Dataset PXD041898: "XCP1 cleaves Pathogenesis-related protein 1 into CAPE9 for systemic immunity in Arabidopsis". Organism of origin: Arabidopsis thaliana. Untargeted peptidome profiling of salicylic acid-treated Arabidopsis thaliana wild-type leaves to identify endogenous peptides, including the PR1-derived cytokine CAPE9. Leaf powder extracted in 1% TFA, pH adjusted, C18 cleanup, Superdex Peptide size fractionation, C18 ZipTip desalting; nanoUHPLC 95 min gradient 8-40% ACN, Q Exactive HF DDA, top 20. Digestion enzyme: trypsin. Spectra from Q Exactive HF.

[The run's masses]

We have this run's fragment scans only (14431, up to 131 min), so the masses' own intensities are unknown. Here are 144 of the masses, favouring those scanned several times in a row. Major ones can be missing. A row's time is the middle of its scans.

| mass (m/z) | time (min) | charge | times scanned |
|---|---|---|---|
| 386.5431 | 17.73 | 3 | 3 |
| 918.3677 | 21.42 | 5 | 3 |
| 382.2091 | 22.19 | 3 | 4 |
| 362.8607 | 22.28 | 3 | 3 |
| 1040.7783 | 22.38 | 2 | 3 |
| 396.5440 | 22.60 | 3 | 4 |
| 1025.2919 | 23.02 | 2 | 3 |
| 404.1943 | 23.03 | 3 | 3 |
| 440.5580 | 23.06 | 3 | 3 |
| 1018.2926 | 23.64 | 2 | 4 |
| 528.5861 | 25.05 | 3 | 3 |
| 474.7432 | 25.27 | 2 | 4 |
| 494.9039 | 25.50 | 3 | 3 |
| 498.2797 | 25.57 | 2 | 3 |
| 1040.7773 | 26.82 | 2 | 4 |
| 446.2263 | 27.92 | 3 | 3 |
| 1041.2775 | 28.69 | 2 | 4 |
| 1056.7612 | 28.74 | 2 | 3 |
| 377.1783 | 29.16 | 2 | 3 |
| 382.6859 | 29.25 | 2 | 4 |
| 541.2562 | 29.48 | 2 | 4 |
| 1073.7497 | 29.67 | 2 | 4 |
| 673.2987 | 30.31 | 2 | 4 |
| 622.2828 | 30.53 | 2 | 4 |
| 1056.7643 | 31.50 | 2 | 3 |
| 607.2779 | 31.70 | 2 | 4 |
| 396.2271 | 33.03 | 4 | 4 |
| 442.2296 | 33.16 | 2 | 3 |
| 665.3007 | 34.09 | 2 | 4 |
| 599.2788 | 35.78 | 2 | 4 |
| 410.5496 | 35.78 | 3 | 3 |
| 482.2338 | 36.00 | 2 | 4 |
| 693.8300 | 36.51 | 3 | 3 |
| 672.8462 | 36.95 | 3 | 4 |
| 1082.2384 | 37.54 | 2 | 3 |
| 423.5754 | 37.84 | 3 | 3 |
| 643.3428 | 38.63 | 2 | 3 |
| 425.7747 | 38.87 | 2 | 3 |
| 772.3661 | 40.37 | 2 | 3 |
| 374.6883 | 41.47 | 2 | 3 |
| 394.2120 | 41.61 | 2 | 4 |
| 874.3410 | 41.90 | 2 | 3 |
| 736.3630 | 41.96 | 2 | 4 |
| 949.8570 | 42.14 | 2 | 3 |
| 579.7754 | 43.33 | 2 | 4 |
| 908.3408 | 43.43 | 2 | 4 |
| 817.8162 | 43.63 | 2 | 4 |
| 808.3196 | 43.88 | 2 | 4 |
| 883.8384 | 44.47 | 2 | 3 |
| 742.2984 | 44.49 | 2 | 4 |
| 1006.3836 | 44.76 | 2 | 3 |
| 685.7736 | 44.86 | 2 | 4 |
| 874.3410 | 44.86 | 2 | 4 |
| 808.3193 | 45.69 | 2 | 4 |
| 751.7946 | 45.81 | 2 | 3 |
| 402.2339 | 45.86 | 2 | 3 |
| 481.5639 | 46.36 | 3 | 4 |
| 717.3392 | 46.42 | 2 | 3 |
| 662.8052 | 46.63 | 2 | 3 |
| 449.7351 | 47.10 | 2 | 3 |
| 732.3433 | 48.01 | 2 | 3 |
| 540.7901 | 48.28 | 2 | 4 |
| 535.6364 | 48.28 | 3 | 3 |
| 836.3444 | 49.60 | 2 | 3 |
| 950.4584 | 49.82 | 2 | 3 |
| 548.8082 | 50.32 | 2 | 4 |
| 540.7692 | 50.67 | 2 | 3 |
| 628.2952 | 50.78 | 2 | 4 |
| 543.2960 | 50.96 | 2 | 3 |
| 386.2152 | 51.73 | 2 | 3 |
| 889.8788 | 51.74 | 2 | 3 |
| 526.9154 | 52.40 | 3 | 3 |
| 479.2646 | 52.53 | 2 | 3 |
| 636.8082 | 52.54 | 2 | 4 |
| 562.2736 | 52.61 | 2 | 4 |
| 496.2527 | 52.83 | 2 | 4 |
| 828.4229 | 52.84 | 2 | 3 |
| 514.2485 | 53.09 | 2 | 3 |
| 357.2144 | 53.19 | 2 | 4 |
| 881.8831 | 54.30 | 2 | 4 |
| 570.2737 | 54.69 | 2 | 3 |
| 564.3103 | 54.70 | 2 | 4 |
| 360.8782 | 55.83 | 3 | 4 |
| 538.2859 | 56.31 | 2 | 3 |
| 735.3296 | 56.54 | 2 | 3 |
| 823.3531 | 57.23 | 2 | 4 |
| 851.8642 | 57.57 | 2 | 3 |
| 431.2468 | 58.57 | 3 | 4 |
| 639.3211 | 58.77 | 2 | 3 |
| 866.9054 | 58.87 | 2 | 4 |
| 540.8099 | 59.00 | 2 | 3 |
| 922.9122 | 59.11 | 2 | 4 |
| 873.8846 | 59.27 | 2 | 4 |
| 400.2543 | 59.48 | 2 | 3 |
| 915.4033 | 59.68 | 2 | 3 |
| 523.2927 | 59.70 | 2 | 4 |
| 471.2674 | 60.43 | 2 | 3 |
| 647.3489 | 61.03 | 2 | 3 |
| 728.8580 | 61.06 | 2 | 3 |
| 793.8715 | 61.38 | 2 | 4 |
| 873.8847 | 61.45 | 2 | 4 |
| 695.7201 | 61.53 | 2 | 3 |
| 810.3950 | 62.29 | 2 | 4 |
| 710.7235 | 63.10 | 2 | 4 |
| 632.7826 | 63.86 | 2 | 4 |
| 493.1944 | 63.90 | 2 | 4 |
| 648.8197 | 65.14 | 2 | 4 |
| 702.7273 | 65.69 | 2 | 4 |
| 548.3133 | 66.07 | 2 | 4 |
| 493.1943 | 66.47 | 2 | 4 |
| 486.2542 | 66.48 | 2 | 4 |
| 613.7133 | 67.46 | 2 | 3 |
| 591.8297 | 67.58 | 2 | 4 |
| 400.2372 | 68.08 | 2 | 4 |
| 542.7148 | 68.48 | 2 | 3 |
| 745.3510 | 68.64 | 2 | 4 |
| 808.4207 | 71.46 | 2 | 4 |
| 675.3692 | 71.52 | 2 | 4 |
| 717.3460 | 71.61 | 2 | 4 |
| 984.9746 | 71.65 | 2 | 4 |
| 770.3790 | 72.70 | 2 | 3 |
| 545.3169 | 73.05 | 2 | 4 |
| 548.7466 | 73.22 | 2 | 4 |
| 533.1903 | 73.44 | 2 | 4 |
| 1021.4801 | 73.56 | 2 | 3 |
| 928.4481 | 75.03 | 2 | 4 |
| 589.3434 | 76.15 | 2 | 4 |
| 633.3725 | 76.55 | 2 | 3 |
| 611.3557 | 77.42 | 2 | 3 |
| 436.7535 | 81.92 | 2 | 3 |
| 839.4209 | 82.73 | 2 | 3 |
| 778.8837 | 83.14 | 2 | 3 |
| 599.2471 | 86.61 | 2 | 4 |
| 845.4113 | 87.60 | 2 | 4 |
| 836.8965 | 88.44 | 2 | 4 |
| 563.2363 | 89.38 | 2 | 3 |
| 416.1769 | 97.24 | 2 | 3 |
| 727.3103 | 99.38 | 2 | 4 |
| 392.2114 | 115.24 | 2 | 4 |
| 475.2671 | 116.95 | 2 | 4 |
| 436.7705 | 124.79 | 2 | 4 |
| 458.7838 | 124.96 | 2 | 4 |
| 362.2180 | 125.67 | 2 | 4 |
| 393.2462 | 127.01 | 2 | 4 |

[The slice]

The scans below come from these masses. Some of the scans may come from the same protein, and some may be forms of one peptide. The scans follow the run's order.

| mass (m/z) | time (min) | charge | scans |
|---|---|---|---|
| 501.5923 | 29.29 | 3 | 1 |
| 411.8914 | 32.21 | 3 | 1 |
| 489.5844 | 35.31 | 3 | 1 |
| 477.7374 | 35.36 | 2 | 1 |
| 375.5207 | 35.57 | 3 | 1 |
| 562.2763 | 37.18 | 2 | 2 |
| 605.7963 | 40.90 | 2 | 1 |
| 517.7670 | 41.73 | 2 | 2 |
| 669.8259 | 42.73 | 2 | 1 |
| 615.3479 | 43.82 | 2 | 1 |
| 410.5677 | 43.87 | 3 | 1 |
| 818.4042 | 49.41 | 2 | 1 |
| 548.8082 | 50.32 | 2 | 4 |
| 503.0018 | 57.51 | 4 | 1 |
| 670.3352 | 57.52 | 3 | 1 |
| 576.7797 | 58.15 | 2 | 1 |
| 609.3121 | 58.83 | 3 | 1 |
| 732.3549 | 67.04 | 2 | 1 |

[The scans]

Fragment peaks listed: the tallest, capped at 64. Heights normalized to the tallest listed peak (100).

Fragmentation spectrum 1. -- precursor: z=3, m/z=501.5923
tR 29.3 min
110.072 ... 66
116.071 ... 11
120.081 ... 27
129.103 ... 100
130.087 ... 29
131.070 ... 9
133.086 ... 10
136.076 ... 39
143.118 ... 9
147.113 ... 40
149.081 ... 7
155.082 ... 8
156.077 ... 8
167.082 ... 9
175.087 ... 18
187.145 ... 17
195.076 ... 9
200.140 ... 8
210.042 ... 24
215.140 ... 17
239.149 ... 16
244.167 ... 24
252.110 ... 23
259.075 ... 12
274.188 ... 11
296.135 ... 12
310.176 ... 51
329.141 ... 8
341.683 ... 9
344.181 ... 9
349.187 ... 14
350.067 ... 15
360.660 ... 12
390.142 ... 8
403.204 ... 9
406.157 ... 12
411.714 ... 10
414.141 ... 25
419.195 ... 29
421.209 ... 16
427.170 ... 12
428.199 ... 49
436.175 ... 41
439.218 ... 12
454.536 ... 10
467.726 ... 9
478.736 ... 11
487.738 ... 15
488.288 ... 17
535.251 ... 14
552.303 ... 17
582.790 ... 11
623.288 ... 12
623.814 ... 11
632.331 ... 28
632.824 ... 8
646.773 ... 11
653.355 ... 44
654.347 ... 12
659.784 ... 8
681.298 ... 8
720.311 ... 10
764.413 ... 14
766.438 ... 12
Matched peaks: imm(H) (110.072), y1-18 (129.103), y1-17 (130.087), imm(Y) (136.076), y1 (147.113), b2 (252.110), y2 (310.176), int. TLE (344.181), b6-17^2+ (360.660), y3-18 (421.209), y3 (439.218), b8-17^2+ (467.726), y4 (552.303), b5 (623.288), y5 (653.355), b6-17 (720.311), y6 (766.438)
Top hit: HNKNENLTLEYK
Conf.: 99%
Source protein: Cysteine proteinase inhibitor 1 (CYS1, Q945Q1)

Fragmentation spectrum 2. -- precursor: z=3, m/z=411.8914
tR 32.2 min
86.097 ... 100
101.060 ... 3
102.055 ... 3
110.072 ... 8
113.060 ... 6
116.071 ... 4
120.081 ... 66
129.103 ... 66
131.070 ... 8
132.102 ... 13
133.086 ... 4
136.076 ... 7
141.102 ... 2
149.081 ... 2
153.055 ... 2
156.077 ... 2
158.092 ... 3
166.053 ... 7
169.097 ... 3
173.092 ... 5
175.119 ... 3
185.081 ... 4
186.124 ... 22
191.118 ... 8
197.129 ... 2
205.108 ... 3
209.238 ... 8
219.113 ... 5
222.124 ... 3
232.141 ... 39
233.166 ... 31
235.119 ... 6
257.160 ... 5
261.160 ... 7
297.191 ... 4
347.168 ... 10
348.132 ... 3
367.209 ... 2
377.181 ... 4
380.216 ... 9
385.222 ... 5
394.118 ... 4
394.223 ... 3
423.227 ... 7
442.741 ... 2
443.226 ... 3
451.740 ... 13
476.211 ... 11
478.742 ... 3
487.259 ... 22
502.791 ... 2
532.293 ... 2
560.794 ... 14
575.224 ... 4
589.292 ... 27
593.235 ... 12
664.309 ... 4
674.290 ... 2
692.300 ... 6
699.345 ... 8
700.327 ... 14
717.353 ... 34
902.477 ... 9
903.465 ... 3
Matched peaks: imm(L/I) (86.097), imm(E) (102.055), imm(F) (120.081), y1-17 (158.092), y1 (175.119), int. GK (186.124), int. FA-28 (191.118), int. FA (219.113), y2 (232.141), a2 (233.166), int. KQ (257.160), b2 (261.160), y3 (347.168), int. AGKQ (385.222), y7^2+ (423.227), y8-18^2+ (442.741), y8-17^2+ (443.226), y8^2+ (451.740), y4 (476.211), y9-17^2+ (478.742), y9^2+ (487.259), y10^2+ (560.794), y5 (589.292), y6-18 (699.345), y6-17 (700.327), y6 (717.353), y8 (902.477)
Top hit: IFAGKQLEDGR
Conf.: 99%
Source protein: Ubiquitin-ribosomal protein eL40z fusion protein (RPL40A, B9DHA6) (or a close relative)

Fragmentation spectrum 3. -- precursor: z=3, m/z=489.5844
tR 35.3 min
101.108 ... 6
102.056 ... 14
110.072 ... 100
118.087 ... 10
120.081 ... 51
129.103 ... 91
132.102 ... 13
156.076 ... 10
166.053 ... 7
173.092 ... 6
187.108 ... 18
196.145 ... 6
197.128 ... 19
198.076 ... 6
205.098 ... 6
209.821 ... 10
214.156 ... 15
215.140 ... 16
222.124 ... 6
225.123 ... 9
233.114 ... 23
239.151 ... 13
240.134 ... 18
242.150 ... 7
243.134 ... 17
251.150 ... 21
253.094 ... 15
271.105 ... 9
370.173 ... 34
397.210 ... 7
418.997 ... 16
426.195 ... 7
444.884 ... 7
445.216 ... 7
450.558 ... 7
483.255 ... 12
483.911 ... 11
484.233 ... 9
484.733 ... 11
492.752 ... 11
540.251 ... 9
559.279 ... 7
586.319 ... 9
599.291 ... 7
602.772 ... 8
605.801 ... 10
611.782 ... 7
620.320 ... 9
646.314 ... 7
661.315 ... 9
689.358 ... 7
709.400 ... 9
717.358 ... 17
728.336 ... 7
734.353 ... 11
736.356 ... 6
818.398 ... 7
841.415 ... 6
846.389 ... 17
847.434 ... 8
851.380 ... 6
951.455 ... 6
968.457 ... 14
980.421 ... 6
Matched peaks: a1 (101.108), imm(E) (102.056), imm(H) (110.072), y1 (118.087), b2-18^2+ (120.081), int. QL-28 (214.156), int. LE-28 (215.140), int. LE-18 (225.123), y2 (233.114), b2-18 (239.151), b2-17 (240.134), int. QL (242.150), int. LE (243.134), int. HL (251.150), int. HD (253.094), y3 (370.173), y4 (483.255), precursor-17^3+ (483.911), b8-17^2+ (484.233), y8^2+ (484.733), b8^2+ (492.752), y9-18^2+ (540.251), b5 (586.319), y10^2+ (605.801), y5 (620.320), y11-17^2+ (661.315), y6 (734.353), b7 (847.434), y8 (968.457)
Top hit: KQLESFNHLHDV
Conf.: 99%
Source protein: Cysteine proteinase inhibitor 1 (CYS1, Q945Q1)

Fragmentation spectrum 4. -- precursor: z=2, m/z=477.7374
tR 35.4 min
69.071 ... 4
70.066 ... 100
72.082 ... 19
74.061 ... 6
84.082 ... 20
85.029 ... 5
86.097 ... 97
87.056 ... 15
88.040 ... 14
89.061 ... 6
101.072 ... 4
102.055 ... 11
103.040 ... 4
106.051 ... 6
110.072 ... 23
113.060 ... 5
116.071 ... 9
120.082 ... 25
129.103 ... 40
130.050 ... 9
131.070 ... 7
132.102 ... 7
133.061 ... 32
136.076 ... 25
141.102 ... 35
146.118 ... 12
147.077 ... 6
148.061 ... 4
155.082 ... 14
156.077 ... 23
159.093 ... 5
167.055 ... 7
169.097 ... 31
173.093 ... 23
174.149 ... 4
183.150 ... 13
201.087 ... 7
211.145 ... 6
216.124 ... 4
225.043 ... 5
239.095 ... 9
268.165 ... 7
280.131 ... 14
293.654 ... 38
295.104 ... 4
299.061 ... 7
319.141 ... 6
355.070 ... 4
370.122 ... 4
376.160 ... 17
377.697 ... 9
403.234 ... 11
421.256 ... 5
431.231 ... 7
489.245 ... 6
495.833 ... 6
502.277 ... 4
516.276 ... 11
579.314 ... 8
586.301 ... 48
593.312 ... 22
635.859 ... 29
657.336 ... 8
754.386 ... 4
Matched peaks: imm(P) (70.066), imm(L/I) (86.097), a1 (102.055), imm(H) (110.072), imm(Y) (136.076), int. AP-28 (141.102), y1 (156.077), int. AP (169.097), a2 (173.093), int. PI-28 (183.150), b2 (201.087), int. PI (211.145), int. PIG (268.165), b3-18 (280.131), y5^2+ (293.654), y2 (319.141), y3 (376.160), y7^2+ (377.697), int. PIGY (431.231), y4 (489.245), b6 (579.314), y5 (586.301), y6 (657.336), y7 (754.386)
Top hit: EAPAPIGYH
Conf.: 99%
Source protein: Ubiquinol oxidase 3, mitochondrial (AOX3, Q8LEE7) (or a close relative)

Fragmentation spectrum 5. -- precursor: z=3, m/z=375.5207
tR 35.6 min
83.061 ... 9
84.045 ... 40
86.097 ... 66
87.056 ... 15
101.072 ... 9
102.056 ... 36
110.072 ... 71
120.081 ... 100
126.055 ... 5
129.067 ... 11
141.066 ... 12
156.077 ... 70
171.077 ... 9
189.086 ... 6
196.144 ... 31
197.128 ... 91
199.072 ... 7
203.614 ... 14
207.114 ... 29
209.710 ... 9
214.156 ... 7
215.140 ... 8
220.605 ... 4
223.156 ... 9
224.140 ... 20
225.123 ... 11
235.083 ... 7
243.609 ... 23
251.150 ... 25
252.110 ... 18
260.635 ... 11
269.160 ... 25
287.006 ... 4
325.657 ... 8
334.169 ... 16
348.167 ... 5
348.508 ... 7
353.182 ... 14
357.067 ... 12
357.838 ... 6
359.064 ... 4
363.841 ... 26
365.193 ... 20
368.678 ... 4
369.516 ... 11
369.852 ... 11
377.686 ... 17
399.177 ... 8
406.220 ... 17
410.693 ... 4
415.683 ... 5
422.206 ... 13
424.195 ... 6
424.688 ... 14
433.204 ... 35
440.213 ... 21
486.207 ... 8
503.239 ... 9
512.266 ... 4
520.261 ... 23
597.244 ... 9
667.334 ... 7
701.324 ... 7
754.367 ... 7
Matched peaks: imm(E-18) (84.045), imm(L/I) (86.097), imm(N) (87.056), a1 (101.072), imm(E) (102.056), imm(H) (110.072), imm(F) (120.081), y1 (156.077), y3^2+ (203.614), a2 (214.156), b2-18 (224.140), b2-17 (225.123), y2-18 (251.150), int. NH (252.110), y4^2+ (260.635), y2 (269.160), y5-17^2+ (325.657), y5^2+ (334.169), b3-18 (353.182), int. NHL (365.193), y6-18^2+ (368.678), precursor-18^3+ (369.516), precursor-18^3+ isotope (369.852), y6^2+ (377.686), int. FNH (399.177), y3 (406.220), y7-18^2+ (433.204), b4-18 (440.213), int. SFNH (486.207), y4-17 (503.239), int. FNHL (512.266), y4 (520.261), y5 (667.334), b6-18 (701.324), y6 (754.367)
Top hit: QLESFNHLH
Conf.: 99%
Source protein: Cysteine proteinase inhibitor 1 (CYS1, Q945Q1)

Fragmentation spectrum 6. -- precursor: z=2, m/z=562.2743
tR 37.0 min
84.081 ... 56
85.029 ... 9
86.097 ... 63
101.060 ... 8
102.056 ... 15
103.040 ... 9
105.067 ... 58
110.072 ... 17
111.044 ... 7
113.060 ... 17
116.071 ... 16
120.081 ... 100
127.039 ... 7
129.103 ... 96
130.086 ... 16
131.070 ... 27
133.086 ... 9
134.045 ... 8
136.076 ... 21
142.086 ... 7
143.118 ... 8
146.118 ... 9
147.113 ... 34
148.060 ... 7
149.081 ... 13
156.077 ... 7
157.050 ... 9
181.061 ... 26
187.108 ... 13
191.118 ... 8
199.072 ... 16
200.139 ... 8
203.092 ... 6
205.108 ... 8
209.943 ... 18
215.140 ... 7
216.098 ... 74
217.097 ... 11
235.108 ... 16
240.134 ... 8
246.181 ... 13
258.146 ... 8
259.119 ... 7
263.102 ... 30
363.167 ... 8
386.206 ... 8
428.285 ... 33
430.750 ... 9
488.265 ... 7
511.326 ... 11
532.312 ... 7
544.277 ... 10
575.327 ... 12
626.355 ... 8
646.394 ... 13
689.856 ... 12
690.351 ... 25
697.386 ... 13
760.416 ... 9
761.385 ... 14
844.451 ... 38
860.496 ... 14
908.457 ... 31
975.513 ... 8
Matched peaks: imm(K-17) (84.081), imm(L/I) (86.097), imm(F) (120.081), y1-18 (129.103), y1-17 (130.086), y1 (147.113), b2-17 (199.072), b2 (216.098), b3 (363.167), y4 (428.285), y5-64 (511.326), y5 (575.327), y6-64 (626.355), y6 (690.351), y7-64 (697.386), y7 (761.385), y8 (908.457)
Top hit: SQFADM[+15.9949]PALK
Conf.: 99%
Source protein: Peptidyl-prolyl cis-trans isomerase FKBP19, chloroplastic (FKBP19, Q9LYR5)

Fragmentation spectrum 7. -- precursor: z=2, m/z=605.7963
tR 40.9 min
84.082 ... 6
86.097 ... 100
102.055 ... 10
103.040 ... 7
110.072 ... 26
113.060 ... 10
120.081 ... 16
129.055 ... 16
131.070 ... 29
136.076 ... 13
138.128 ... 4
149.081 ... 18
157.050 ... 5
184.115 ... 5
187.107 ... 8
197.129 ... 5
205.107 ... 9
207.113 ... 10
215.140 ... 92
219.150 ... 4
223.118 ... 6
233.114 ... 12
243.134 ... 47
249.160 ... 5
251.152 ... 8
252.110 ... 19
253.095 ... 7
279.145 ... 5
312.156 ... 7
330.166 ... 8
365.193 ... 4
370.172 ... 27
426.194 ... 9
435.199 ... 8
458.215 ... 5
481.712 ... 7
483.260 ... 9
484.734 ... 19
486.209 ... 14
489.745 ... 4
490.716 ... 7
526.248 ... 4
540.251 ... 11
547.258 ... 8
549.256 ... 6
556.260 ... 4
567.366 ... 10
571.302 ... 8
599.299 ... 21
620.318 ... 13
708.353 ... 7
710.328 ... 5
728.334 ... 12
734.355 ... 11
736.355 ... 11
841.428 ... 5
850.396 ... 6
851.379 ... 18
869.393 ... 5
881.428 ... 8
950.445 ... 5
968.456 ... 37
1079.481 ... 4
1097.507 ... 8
Compared with scan 3, this peptide measures about 256.15 Da lighter. Shared peaks include scan 3's y2, y3, y4, y5, y6, y8 and y8^2+. Shifted by that mass: scan 3's b5 to 330.166 (b3 here).
Matched peaks: imm(L/I) (86.097), imm(E) (102.055), imm(H) (110.072), imm(F) (120.081), a2 (215.140), y2 (233.114), b2 (243.134), int. HL (251.152), int. NH (252.110), int. HD (253.095), b3-18 (312.156), b3 (330.166), int. NHL (365.193), y3 (370.172), y4 (483.260), y8^2+ (484.734), int. SFNH (486.209), b8^2+ (489.745), y9-18^2+ (540.251), b9^2+ (547.258), y9^2+ (549.256), y5 (620.318), b6-18 (710.328), b6 (728.334), y6 (734.355), b7 (841.428), y7 (881.428), y8-18 (950.445), y8 (968.456), y9-18 (1079.481), y9 (1097.507)
Top hit: LESFNHLHDV
Conf.: 99%
Source protein: Cysteine proteinase inhibitor 1 (CYS1, Q945Q1)

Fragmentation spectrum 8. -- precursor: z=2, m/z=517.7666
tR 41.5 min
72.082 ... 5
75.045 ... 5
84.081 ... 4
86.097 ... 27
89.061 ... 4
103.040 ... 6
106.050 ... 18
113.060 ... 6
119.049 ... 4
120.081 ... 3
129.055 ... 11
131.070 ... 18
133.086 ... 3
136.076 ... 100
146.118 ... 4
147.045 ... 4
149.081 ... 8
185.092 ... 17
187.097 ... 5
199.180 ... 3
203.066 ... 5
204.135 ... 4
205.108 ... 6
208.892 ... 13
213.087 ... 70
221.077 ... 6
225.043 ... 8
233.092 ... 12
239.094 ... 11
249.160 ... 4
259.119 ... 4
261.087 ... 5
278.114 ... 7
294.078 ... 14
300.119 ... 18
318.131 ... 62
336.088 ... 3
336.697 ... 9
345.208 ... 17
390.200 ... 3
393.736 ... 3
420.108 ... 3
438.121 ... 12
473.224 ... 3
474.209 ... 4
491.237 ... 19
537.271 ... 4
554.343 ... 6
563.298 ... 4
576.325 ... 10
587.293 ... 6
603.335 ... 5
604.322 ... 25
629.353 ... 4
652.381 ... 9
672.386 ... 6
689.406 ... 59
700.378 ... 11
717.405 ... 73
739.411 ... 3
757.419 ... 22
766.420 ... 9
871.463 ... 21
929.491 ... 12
Matched peaks: imm(L/I) (86.097), y1 (106.050), imm(Y) (136.076), int. PD-28 (185.092), y2-18 (203.066), int. PD (213.087), y2 (221.077), b2-17 (261.087), b2 (278.114), y3-18 (300.119), y3 (318.131), b4-18 (473.224), b4-17 (474.209), b4 (491.237), a5 (576.325), b5-17 (587.293), b5 (604.322), a6 (689.406), b6-17 (700.378), b6 (717.405), y7-18 (739.411), y7 (757.419), y8 (871.463), b8 (929.491)
Top hit: YNGRLLPDS
Conf.: 99%
Source protein: Protein PHOTOSYSTEM I ASSEMBLY 2, chloroplastic (PSA2, O64750)

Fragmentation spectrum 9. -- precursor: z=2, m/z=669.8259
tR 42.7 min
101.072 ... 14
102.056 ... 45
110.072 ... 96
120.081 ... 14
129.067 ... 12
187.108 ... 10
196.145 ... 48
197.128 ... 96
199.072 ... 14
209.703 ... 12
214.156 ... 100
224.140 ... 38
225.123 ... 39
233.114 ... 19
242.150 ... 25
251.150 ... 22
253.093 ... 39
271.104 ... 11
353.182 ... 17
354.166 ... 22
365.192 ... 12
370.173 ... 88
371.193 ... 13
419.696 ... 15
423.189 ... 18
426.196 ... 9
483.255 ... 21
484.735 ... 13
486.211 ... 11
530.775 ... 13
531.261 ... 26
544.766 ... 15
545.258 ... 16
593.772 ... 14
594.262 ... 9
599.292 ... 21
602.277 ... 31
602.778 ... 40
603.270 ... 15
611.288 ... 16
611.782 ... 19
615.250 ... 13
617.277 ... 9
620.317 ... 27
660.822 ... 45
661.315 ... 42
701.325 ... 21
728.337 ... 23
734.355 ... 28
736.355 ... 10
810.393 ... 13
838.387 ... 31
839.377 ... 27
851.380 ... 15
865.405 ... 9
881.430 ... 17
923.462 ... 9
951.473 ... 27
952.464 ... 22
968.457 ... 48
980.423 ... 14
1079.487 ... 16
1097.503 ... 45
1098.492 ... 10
Against scan 7, this peptide measures about 128.06 Da heavier. Shared peaks include scan 7's y3, y4, y5, y6, y7, y8, y8^2+ and y9. Moved by the same mass, divided by the ion's charge: scan 7's b2 to 371.193 (b3 here), b9^2+ to 611.288 (b10^2+ here).
Matched peaks: a1 (101.072), imm(E) (102.056), imm(H) (110.072), imm(F) (120.081), a2 (214.156), b2-18 (224.140), b2-17 (225.123), y2 (233.114), b2 (242.150), int. HL (251.150), int. HD (253.093), b3-18 (353.182), b3-17 (354.166), int. NHL (365.192), y3 (370.173), b3 (371.193), b7-18^2+ (419.696), y4 (483.255), y8^2+ (484.735), int. SFNH (486.211), b9-18^2+ (544.766), b9-17^2+ (545.258), b10-18^2+ (602.277), b10-17^2+ (602.778), b10^2+ (611.288), y5 (620.317), precursor-18^2+ (660.822), precursor-17^2+ (661.315), b6-18 (701.325), y6 (734.355), b7-18 (838.387), b7-17 (839.377), y7 (881.430), b8-18 (951.473), b8-17 (952.464), y8 (968.457), y9-18 (1079.487), y9 (1097.503)
Top hit: QLESFNHLHDV
Conf.: 99%
Source protein: Cysteine proteinase inhibitor 1 (CYS1, Q945Q1)

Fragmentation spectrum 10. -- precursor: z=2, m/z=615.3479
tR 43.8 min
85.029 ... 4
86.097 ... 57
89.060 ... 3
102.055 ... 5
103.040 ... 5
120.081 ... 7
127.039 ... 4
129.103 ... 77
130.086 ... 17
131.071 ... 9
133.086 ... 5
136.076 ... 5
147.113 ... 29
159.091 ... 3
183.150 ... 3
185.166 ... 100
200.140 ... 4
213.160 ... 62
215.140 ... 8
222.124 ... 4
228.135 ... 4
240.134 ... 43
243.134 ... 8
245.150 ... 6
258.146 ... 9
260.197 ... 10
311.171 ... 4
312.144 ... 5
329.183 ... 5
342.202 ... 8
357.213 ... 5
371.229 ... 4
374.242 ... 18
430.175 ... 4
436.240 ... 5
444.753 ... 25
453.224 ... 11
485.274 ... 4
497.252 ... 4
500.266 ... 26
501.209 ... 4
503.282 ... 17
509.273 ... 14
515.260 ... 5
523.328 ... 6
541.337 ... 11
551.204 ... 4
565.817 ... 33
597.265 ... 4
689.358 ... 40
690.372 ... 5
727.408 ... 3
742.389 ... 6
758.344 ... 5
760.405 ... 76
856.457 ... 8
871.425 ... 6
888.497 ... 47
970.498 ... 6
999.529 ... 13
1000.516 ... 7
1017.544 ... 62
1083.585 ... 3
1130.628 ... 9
Matched peaks: imm(L/I) (86.097), imm(E) (102.055), y1-18 (129.103), y1-17 (130.086), y1 (147.113), imm(W) (159.091), a2 (185.166), int. KA (200.140), b2 (213.160), int. LE-28 (215.140), int. NL (228.135), int. EK-18 (240.134), int. LE (243.134), int. EK (258.146), y2 (260.197), int. EKA-18 (311.171), int. EKA (329.183), b3 (342.202), y3-17 (357.213), int. LEK (371.229), y3 (374.242), int. WEN (430.175), y7-17^2+ (436.240), y7^2+ (444.753), y4-18 (485.274), y8-18^2+ (500.266), int. AWEN (501.209), y4 (503.282), y8^2+ (509.273), int. EKAW (515.260), b5-18 (523.328), b5 (541.337), y9^2+ (565.817), y5 (689.358), b6 (727.408), y6-18 (742.389), y6 (760.405), b7 (856.457), y7 (888.497), b8 (970.498), y8-18 (999.529), y8-17 (1000.516), y8 (1017.544), b9 (1083.585), y9 (1130.628)
Top hit: VLEKAWENLK
Conf.: 99%
Source protein: Cysteine proteinase inhibitor 1 (CYS1, Q945Q1)

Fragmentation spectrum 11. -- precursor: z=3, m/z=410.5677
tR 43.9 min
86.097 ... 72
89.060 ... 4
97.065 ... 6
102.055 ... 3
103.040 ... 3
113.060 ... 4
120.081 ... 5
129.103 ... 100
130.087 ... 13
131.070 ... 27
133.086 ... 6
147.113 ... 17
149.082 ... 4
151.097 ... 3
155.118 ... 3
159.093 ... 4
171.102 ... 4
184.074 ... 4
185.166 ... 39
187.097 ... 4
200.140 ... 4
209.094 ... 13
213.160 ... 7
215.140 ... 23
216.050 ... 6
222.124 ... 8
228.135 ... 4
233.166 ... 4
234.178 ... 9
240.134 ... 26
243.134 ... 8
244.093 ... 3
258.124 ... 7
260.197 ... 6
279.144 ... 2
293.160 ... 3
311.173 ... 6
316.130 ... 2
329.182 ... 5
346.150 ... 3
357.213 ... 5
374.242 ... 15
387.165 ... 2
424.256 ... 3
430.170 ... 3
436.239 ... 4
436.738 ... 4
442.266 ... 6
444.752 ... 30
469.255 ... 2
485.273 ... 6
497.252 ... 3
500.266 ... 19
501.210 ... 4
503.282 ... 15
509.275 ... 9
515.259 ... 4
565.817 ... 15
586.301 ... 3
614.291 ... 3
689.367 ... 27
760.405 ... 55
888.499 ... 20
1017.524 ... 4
The same neutral mass as scan 10, at another charge and at about the same time. The peaks in common include scan 10's y3, y4, y5, y6, y7, y7^2+, y8^2+ and y9^2+.
Matched peaks: imm(L/I) (86.097), imm(E) (102.055), y1-18 (129.103), y1-17 (130.087), y1 (147.113), imm(W) (159.093), a2 (185.166), int. KA (200.140), b2 (213.160), int. LE-28 (215.140), int. NL (228.135), int. LE (243.134), int. EN (244.093), int. AW (258.124), y2 (260.197), int. EKA-18 (311.173), int. WE (316.130), int. EKA (329.182), y3-17 (357.213), y3 (374.242), y7-17^2+ (436.239), y7-17^2+ isotope (436.738), int. LEKA (442.266), y7^2+ (444.752), y4-18 (485.273), y8-18^2+ (500.266), int. AWEN (501.210), y4 (503.282), y8^2+ (509.275), y9^2+ (565.817), y5 (689.367), y6 (760.405), y7 (888.499)
Top hit: VLEKAWENLK
Conf.: 99%
Source protein: Cysteine proteinase inhibitor 1 (CYS1, Q945Q1)

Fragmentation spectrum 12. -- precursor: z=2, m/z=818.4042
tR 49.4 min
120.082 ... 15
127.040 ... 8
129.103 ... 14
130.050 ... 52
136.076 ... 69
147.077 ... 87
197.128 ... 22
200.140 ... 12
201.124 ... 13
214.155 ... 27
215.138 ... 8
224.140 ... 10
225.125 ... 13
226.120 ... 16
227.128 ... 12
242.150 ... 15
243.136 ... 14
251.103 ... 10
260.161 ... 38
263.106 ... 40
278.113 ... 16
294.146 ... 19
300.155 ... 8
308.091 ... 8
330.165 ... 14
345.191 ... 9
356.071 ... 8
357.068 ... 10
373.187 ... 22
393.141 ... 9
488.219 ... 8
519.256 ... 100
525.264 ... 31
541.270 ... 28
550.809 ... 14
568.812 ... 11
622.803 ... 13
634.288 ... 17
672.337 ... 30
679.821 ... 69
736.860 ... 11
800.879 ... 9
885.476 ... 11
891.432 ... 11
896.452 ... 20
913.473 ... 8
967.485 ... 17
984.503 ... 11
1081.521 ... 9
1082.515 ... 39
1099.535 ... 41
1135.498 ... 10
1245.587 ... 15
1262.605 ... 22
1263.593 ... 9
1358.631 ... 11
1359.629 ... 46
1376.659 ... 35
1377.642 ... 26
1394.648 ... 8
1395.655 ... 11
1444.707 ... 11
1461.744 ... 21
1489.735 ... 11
Matched peaks: y1-17 (130.050), imm(Y) (136.076), y1 (147.077), int. TL-18 (197.128), a2 (214.155), int. TL (215.138), b2-18 (224.140), b2-17 (225.125), b2 (242.150), y2-17 (243.136), y2 (260.161), int. YN (278.113), int. LAD (300.155), int. DYN (393.141), y4-18 (519.256), b10-18^2+ (541.270), b11-18^2+ (622.803), y5-18 (634.288), b12-18^2+ (679.821), b13-17^2+ (736.860), a8 (885.476), b8-17 (896.452), b8 (913.473), b9-17 (967.485), b9 (984.503), b10-18 (1081.521), b10-17 (1082.515), b10 (1099.535), b11-17 (1245.587), b11 (1262.605), b12-18 (1358.631), b12-17 (1359.629), b12 (1376.659), y12-17 (1377.642), y12 (1394.648), y12 isotope (1395.655), a13 (1461.744), b13 (1489.735)
Top hit: QLEDGRTLADYNIQ
Conf.: 99%
Source protein: Ubiquitin-ribosomal protein eL40z fusion protein (RPL40A, B9DHA6) (or a close relative)

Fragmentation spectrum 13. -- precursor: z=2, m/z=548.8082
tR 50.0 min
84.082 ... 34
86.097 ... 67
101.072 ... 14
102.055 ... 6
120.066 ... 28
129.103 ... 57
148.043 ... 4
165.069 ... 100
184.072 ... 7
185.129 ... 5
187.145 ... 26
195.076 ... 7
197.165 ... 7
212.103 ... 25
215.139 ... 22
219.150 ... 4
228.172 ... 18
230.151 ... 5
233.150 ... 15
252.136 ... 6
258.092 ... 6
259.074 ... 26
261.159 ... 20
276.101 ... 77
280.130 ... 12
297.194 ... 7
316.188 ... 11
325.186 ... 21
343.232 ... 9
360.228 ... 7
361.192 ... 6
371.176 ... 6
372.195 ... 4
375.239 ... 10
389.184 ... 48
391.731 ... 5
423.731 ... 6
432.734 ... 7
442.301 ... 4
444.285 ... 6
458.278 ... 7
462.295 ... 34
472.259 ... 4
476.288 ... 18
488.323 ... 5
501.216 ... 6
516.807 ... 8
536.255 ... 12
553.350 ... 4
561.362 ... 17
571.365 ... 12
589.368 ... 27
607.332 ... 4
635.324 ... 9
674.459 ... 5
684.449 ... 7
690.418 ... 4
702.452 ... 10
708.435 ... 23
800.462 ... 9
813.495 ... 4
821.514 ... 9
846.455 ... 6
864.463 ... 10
Matched peaks: imm(K-17) (84.082), imm(L/I) (86.097), imm(Q) (101.072), y1-18 (102.055), y1 (120.066), b2-64 (212.103), y2-18 (215.139), int. VK (228.172), int. KT (230.151), y2 (233.150), b2-18 (258.092), b2-17 (259.074), int. IF (261.159), b2 (276.101), y3-18 (316.188), b3-64 (325.186), int. KTL (343.232), int. IFV (360.228), a3 (361.192), b3-18 (371.176), int. FVK (375.239), b3 (389.184), b7-18^2+ (423.731), b7^2+ (432.734), int. VKTL (442.301), y4-18 (444.285), y4 (462.295), b4-64 (472.259), int. FVKT (476.288), int. IFVK (488.323), precursor-64^2+ (516.807), b4 (536.255), y5 (561.362), a5 (607.332), b5 (635.324), y6-18 (690.418), y6 (708.435), y7 (821.514), b7-18 (846.455), b7 (864.463)
Top hit: M[+15.9949]QIFVKTLT
Conf.: 99%
Source protein: Ubiquitin-ribosomal protein eL40z fusion protein (RPL40A, B9DHA6) (or a close relative)

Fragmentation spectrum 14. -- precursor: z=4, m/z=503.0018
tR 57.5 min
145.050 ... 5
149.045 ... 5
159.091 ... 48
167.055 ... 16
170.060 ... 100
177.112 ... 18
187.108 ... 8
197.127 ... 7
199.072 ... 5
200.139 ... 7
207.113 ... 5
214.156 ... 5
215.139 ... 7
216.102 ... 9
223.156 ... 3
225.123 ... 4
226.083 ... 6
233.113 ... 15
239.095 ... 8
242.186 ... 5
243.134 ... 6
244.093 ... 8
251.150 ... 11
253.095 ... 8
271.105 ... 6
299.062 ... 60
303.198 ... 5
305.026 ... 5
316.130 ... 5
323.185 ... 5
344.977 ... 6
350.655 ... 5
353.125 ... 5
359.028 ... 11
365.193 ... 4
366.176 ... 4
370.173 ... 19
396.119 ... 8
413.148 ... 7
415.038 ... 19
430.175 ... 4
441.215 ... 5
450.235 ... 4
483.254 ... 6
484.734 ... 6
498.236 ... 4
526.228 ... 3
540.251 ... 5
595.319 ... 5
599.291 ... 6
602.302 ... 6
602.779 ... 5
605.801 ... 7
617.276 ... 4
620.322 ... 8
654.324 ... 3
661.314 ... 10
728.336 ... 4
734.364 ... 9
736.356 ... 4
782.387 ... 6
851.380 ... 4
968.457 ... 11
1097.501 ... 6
Against scan 3, the neutral mass is about 542.25 Da heavier. The peaks in common include that scan's y2, y3, y4, y5, y6, y8, y8^2+ and y10^2+.
Matched peaks: imm(W) (159.091), y2 (233.113), b2 (316.130), int. NHL (365.193), int. LHD (366.176), y3 (370.173), b3-17 (413.148), b3 (430.175), y7^2+ (441.215), y4 (483.254), y8^2+ (484.734), b4-17 (526.228), y9-18^2+ (540.251), y5-18 (602.302), y10^2+ (605.801), y5 (620.322), b5-17 (654.324), y11-17^2+ (661.314), y6 (734.364), b6-17 (782.387), y8 (968.457), y9 (1097.501)
Top hit: WENLKQLESFNHLHDV
Conf.: 99%
Source protein: Cysteine proteinase inhibitor 1 (CYS1, Q945Q1)

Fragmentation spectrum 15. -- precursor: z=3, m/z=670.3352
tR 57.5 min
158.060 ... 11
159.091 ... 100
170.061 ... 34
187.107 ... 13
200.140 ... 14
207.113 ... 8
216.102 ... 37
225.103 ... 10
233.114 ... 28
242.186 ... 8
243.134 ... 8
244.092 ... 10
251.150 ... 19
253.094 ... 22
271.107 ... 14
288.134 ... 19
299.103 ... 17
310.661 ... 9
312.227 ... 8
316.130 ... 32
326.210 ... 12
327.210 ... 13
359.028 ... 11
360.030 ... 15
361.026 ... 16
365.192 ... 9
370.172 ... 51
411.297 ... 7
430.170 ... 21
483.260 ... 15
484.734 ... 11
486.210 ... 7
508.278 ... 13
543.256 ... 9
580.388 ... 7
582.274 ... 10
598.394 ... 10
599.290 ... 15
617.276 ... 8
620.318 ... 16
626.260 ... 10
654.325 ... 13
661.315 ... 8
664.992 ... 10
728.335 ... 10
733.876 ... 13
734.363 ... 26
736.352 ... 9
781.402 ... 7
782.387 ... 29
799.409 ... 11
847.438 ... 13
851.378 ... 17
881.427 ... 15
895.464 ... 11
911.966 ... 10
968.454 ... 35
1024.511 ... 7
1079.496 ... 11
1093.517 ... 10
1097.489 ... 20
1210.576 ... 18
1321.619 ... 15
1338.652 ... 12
The same neutral mass as scan 14, at another charge and at about the same time. The peaks in common include that scan's y2, y3, y4, y5, y6, y8, y8^2+ and y9.
Matched peaks: imm(W) (159.091), y2 (233.114), int. LK (242.186), int. LE (243.134), int. EN (244.092), int. HL (251.150), int. HD (253.094), a2 (288.134), y5^2+ (310.661), b2 (316.130), int. NHL (365.192), y3 (370.172), b3 (430.170), y4 (483.260), y8^2+ (484.734), int. SFNH (486.210), b4 (543.256), y5 (620.318), b5-17 (654.325), y11-17^2+ (661.315), y12^2+ (733.876), y6 (734.363), b6-18 (781.402), b6-17 (782.387), b6 (799.409), y14^2+ (847.438), y7 (881.427), b7-17 (895.464), y15^2+ (911.966), y8 (968.454), b8-17 (1024.511), y9-18 (1079.496), y9 (1097.489), y10 (1210.576), y11-17 (1321.619), y11 (1338.652)
Top hit: WENLKQLESFNHLHDV
Conf.: 99%
Source protein: Cysteine proteinase inhibitor 1 (CYS1, Q945Q1)

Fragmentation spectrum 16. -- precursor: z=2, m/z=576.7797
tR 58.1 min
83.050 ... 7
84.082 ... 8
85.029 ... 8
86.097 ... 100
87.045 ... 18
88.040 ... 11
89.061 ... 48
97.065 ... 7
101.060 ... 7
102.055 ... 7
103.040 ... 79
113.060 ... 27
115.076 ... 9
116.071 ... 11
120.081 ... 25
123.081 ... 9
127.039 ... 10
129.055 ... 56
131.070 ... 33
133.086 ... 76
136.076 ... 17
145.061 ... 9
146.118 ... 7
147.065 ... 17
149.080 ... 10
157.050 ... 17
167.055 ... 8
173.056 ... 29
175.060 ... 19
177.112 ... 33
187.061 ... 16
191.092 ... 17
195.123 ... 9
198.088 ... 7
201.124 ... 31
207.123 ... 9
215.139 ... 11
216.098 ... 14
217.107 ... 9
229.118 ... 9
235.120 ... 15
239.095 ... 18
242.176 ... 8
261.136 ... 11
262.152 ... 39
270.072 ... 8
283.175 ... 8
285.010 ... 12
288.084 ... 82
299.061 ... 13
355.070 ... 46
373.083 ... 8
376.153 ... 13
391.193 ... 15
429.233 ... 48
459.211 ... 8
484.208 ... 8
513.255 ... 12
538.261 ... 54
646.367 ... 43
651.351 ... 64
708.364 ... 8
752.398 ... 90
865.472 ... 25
Matched peaks: imm(L/I) (86.097), a1 (88.040), imm(E) (102.055), imm(F) (120.081), a2 (145.061), b2 (173.056), y2 (262.152), b3-18 (270.072), b3 (288.084), y3 (391.193), b5-18 (484.208), y4 (538.261), y5 (651.351), y6 (752.398), y7 (865.472)
Top hit: DGDLTLFESR
Conf.: 99%
Source protein: Glutathione S-transferase F8, chloroplastic (GSTF8, Q96266)

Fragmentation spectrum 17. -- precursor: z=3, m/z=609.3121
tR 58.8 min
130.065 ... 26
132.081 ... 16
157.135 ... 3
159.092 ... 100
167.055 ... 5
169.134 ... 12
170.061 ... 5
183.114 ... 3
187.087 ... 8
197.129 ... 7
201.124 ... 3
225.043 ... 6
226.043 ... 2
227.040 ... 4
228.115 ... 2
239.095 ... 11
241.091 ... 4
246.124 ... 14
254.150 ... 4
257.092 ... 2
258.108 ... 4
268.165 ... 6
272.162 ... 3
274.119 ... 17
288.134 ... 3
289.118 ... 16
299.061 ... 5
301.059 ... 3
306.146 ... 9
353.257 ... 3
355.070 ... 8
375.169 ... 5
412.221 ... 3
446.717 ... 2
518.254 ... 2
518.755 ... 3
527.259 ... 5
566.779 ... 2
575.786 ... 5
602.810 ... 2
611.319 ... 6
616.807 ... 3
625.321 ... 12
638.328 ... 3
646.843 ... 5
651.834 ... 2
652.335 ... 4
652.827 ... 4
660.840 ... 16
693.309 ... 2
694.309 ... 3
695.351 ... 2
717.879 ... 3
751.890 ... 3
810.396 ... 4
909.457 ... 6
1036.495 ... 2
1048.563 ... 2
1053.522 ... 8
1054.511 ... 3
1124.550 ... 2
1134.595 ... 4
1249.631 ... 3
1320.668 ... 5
Matched peaks: imm(W) (159.092), int. PV-28 (169.134), int. IS-18 (183.114), int. PV (197.129), int. IS (201.124), a2 (246.124), int. AIS-18 (254.150), int. PVA (268.165), int. AIS (272.162), b2 (274.119), y2-18 (288.134), y2 (306.146), y3-18 (375.169), b8-17^2+ (446.717), b10-18^2+ (518.254), b10-17^2+ (518.755), b10^2+ (527.259), b11-18^2+ (566.779), b11^2+ (575.786), b12-17^2+ (616.807), b12^2+ (625.321), b13-18^2+ (651.834), b13-17^2+ (652.335), b13^2+ (660.840), b6-18 (693.309), b15-18^2+ (751.890), b7 (810.396), b8 (909.457), b10-17 (1036.495), b10 (1053.522), b12 (1249.631), b13 (1320.668)
Top hit: WSDGKHVVGSPVAISWT
Conf.: 99%
Source protein: Subtilisin-like protease SBT1.7 (SBT1.7, O65351)

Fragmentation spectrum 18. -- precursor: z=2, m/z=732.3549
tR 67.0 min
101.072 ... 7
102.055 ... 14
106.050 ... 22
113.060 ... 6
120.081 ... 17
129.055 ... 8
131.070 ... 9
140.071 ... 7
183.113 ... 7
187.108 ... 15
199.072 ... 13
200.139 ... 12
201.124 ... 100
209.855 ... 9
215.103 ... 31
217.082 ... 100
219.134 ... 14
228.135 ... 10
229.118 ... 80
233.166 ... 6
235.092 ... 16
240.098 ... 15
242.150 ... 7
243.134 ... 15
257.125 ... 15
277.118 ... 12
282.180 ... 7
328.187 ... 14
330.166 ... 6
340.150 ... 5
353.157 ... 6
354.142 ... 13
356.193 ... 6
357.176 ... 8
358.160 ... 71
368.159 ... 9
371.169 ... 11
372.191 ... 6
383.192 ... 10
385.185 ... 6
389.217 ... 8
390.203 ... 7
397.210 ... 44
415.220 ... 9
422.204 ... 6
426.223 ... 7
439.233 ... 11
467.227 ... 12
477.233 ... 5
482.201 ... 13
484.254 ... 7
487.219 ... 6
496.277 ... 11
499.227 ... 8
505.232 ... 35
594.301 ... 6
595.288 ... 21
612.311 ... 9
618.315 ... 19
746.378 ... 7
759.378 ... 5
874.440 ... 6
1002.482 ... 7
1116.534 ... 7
Matched peaks: imm(Q) (101.072), imm(E) (102.055), y1 (106.050), imm(F) (120.081), int. NI-28 (200.139), a2 (201.124), y2-18 (217.082), int. NI (228.135), b2 (229.118), y2 (235.092), int. LQ (242.150), int. LE (243.134), int. QQ (257.125), int. EF (277.118), a3 (330.166), b3-18 (340.150), int. QNI (356.193), int. NIE (357.176), b3 (358.160), int. QQN (371.169), int. LEF-18 (372.191), int. QQQ (385.185), int. FLQ (389.217), int. LEF (390.203), a4 (477.233), int. QQNI (484.254), b4-18 (487.219), int. QQQN (499.227), b4 (505.232), b5 (618.315), b6 (746.378), b7 (874.440), b8 (1002.482), b9 (1116.534)
Top hit: DLEFLQQQNIES
Conf.: 99%
Source protein: Photosystem I assembly factor PSA3, chloroplastic (PSA3, Q9M3C6)

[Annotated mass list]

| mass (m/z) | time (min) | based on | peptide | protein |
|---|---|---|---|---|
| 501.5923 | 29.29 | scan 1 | HNKNENLTLEYK | CYS1 |
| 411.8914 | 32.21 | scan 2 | IFAGKQLEDGR | RPL40A (or a close relative) |
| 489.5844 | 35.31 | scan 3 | KQLESFNHLHDV | CYS1 |
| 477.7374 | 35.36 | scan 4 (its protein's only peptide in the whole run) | EAPAPIGYH | AOX3 (or a close relative) (rests on one peptide) |
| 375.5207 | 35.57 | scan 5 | QLESFNHLH | CYS1 |
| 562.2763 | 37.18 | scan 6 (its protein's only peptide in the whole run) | SQFADM[+15.9949]PALK | FKBP19 (rests on one peptide) |
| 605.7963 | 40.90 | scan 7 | LESFNHLHDV | CYS1 |
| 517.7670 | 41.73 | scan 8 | YNGRLLPDS | PSA2 |
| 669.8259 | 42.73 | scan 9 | QLESFNHLHDV | CYS1 |
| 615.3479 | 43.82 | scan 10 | VLEKAWENLK | CYS1 |
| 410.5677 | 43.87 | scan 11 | VLEKAWENLK | CYS1 |
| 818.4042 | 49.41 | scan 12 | QLEDGRTLADYNIQ | RPL40A (or a close relative) |
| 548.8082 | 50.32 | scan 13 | M[+15.9949]QIFVKTLT | RPL40A (or a close relative) |
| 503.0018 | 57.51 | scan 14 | WENLKQLESFNHLHDV | CYS1 |
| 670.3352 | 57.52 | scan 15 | WENLKQLESFNHLHDV | CYS1 |
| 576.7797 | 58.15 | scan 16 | DGDLTLFESR | GSTF8 |
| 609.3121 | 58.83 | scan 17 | WSDGKHVVGSPVAISWT | SBT1.7 |
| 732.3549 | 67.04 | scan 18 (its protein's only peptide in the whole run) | DLEFLQQQNIES | PSA3 (rests on one peptide) |

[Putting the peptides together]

- Scans 1, 3, 5, 7, 9, 10, 11, 14 and 15: 7 peptides of Cysteine proteinase inhibitor 1 (CYS1, Q945Q1). These scans cover residues 36-47 and 81-101 of its 101 residues.
- Scans 2, 12 and 13: 3 peptides of Ubiquitin-ribosomal protein eL40z fusion protein (RPL40A, B9DHA6). These scans cover residues 1-9 and 44-62 of its 128 residues. Each could also come from a close relative.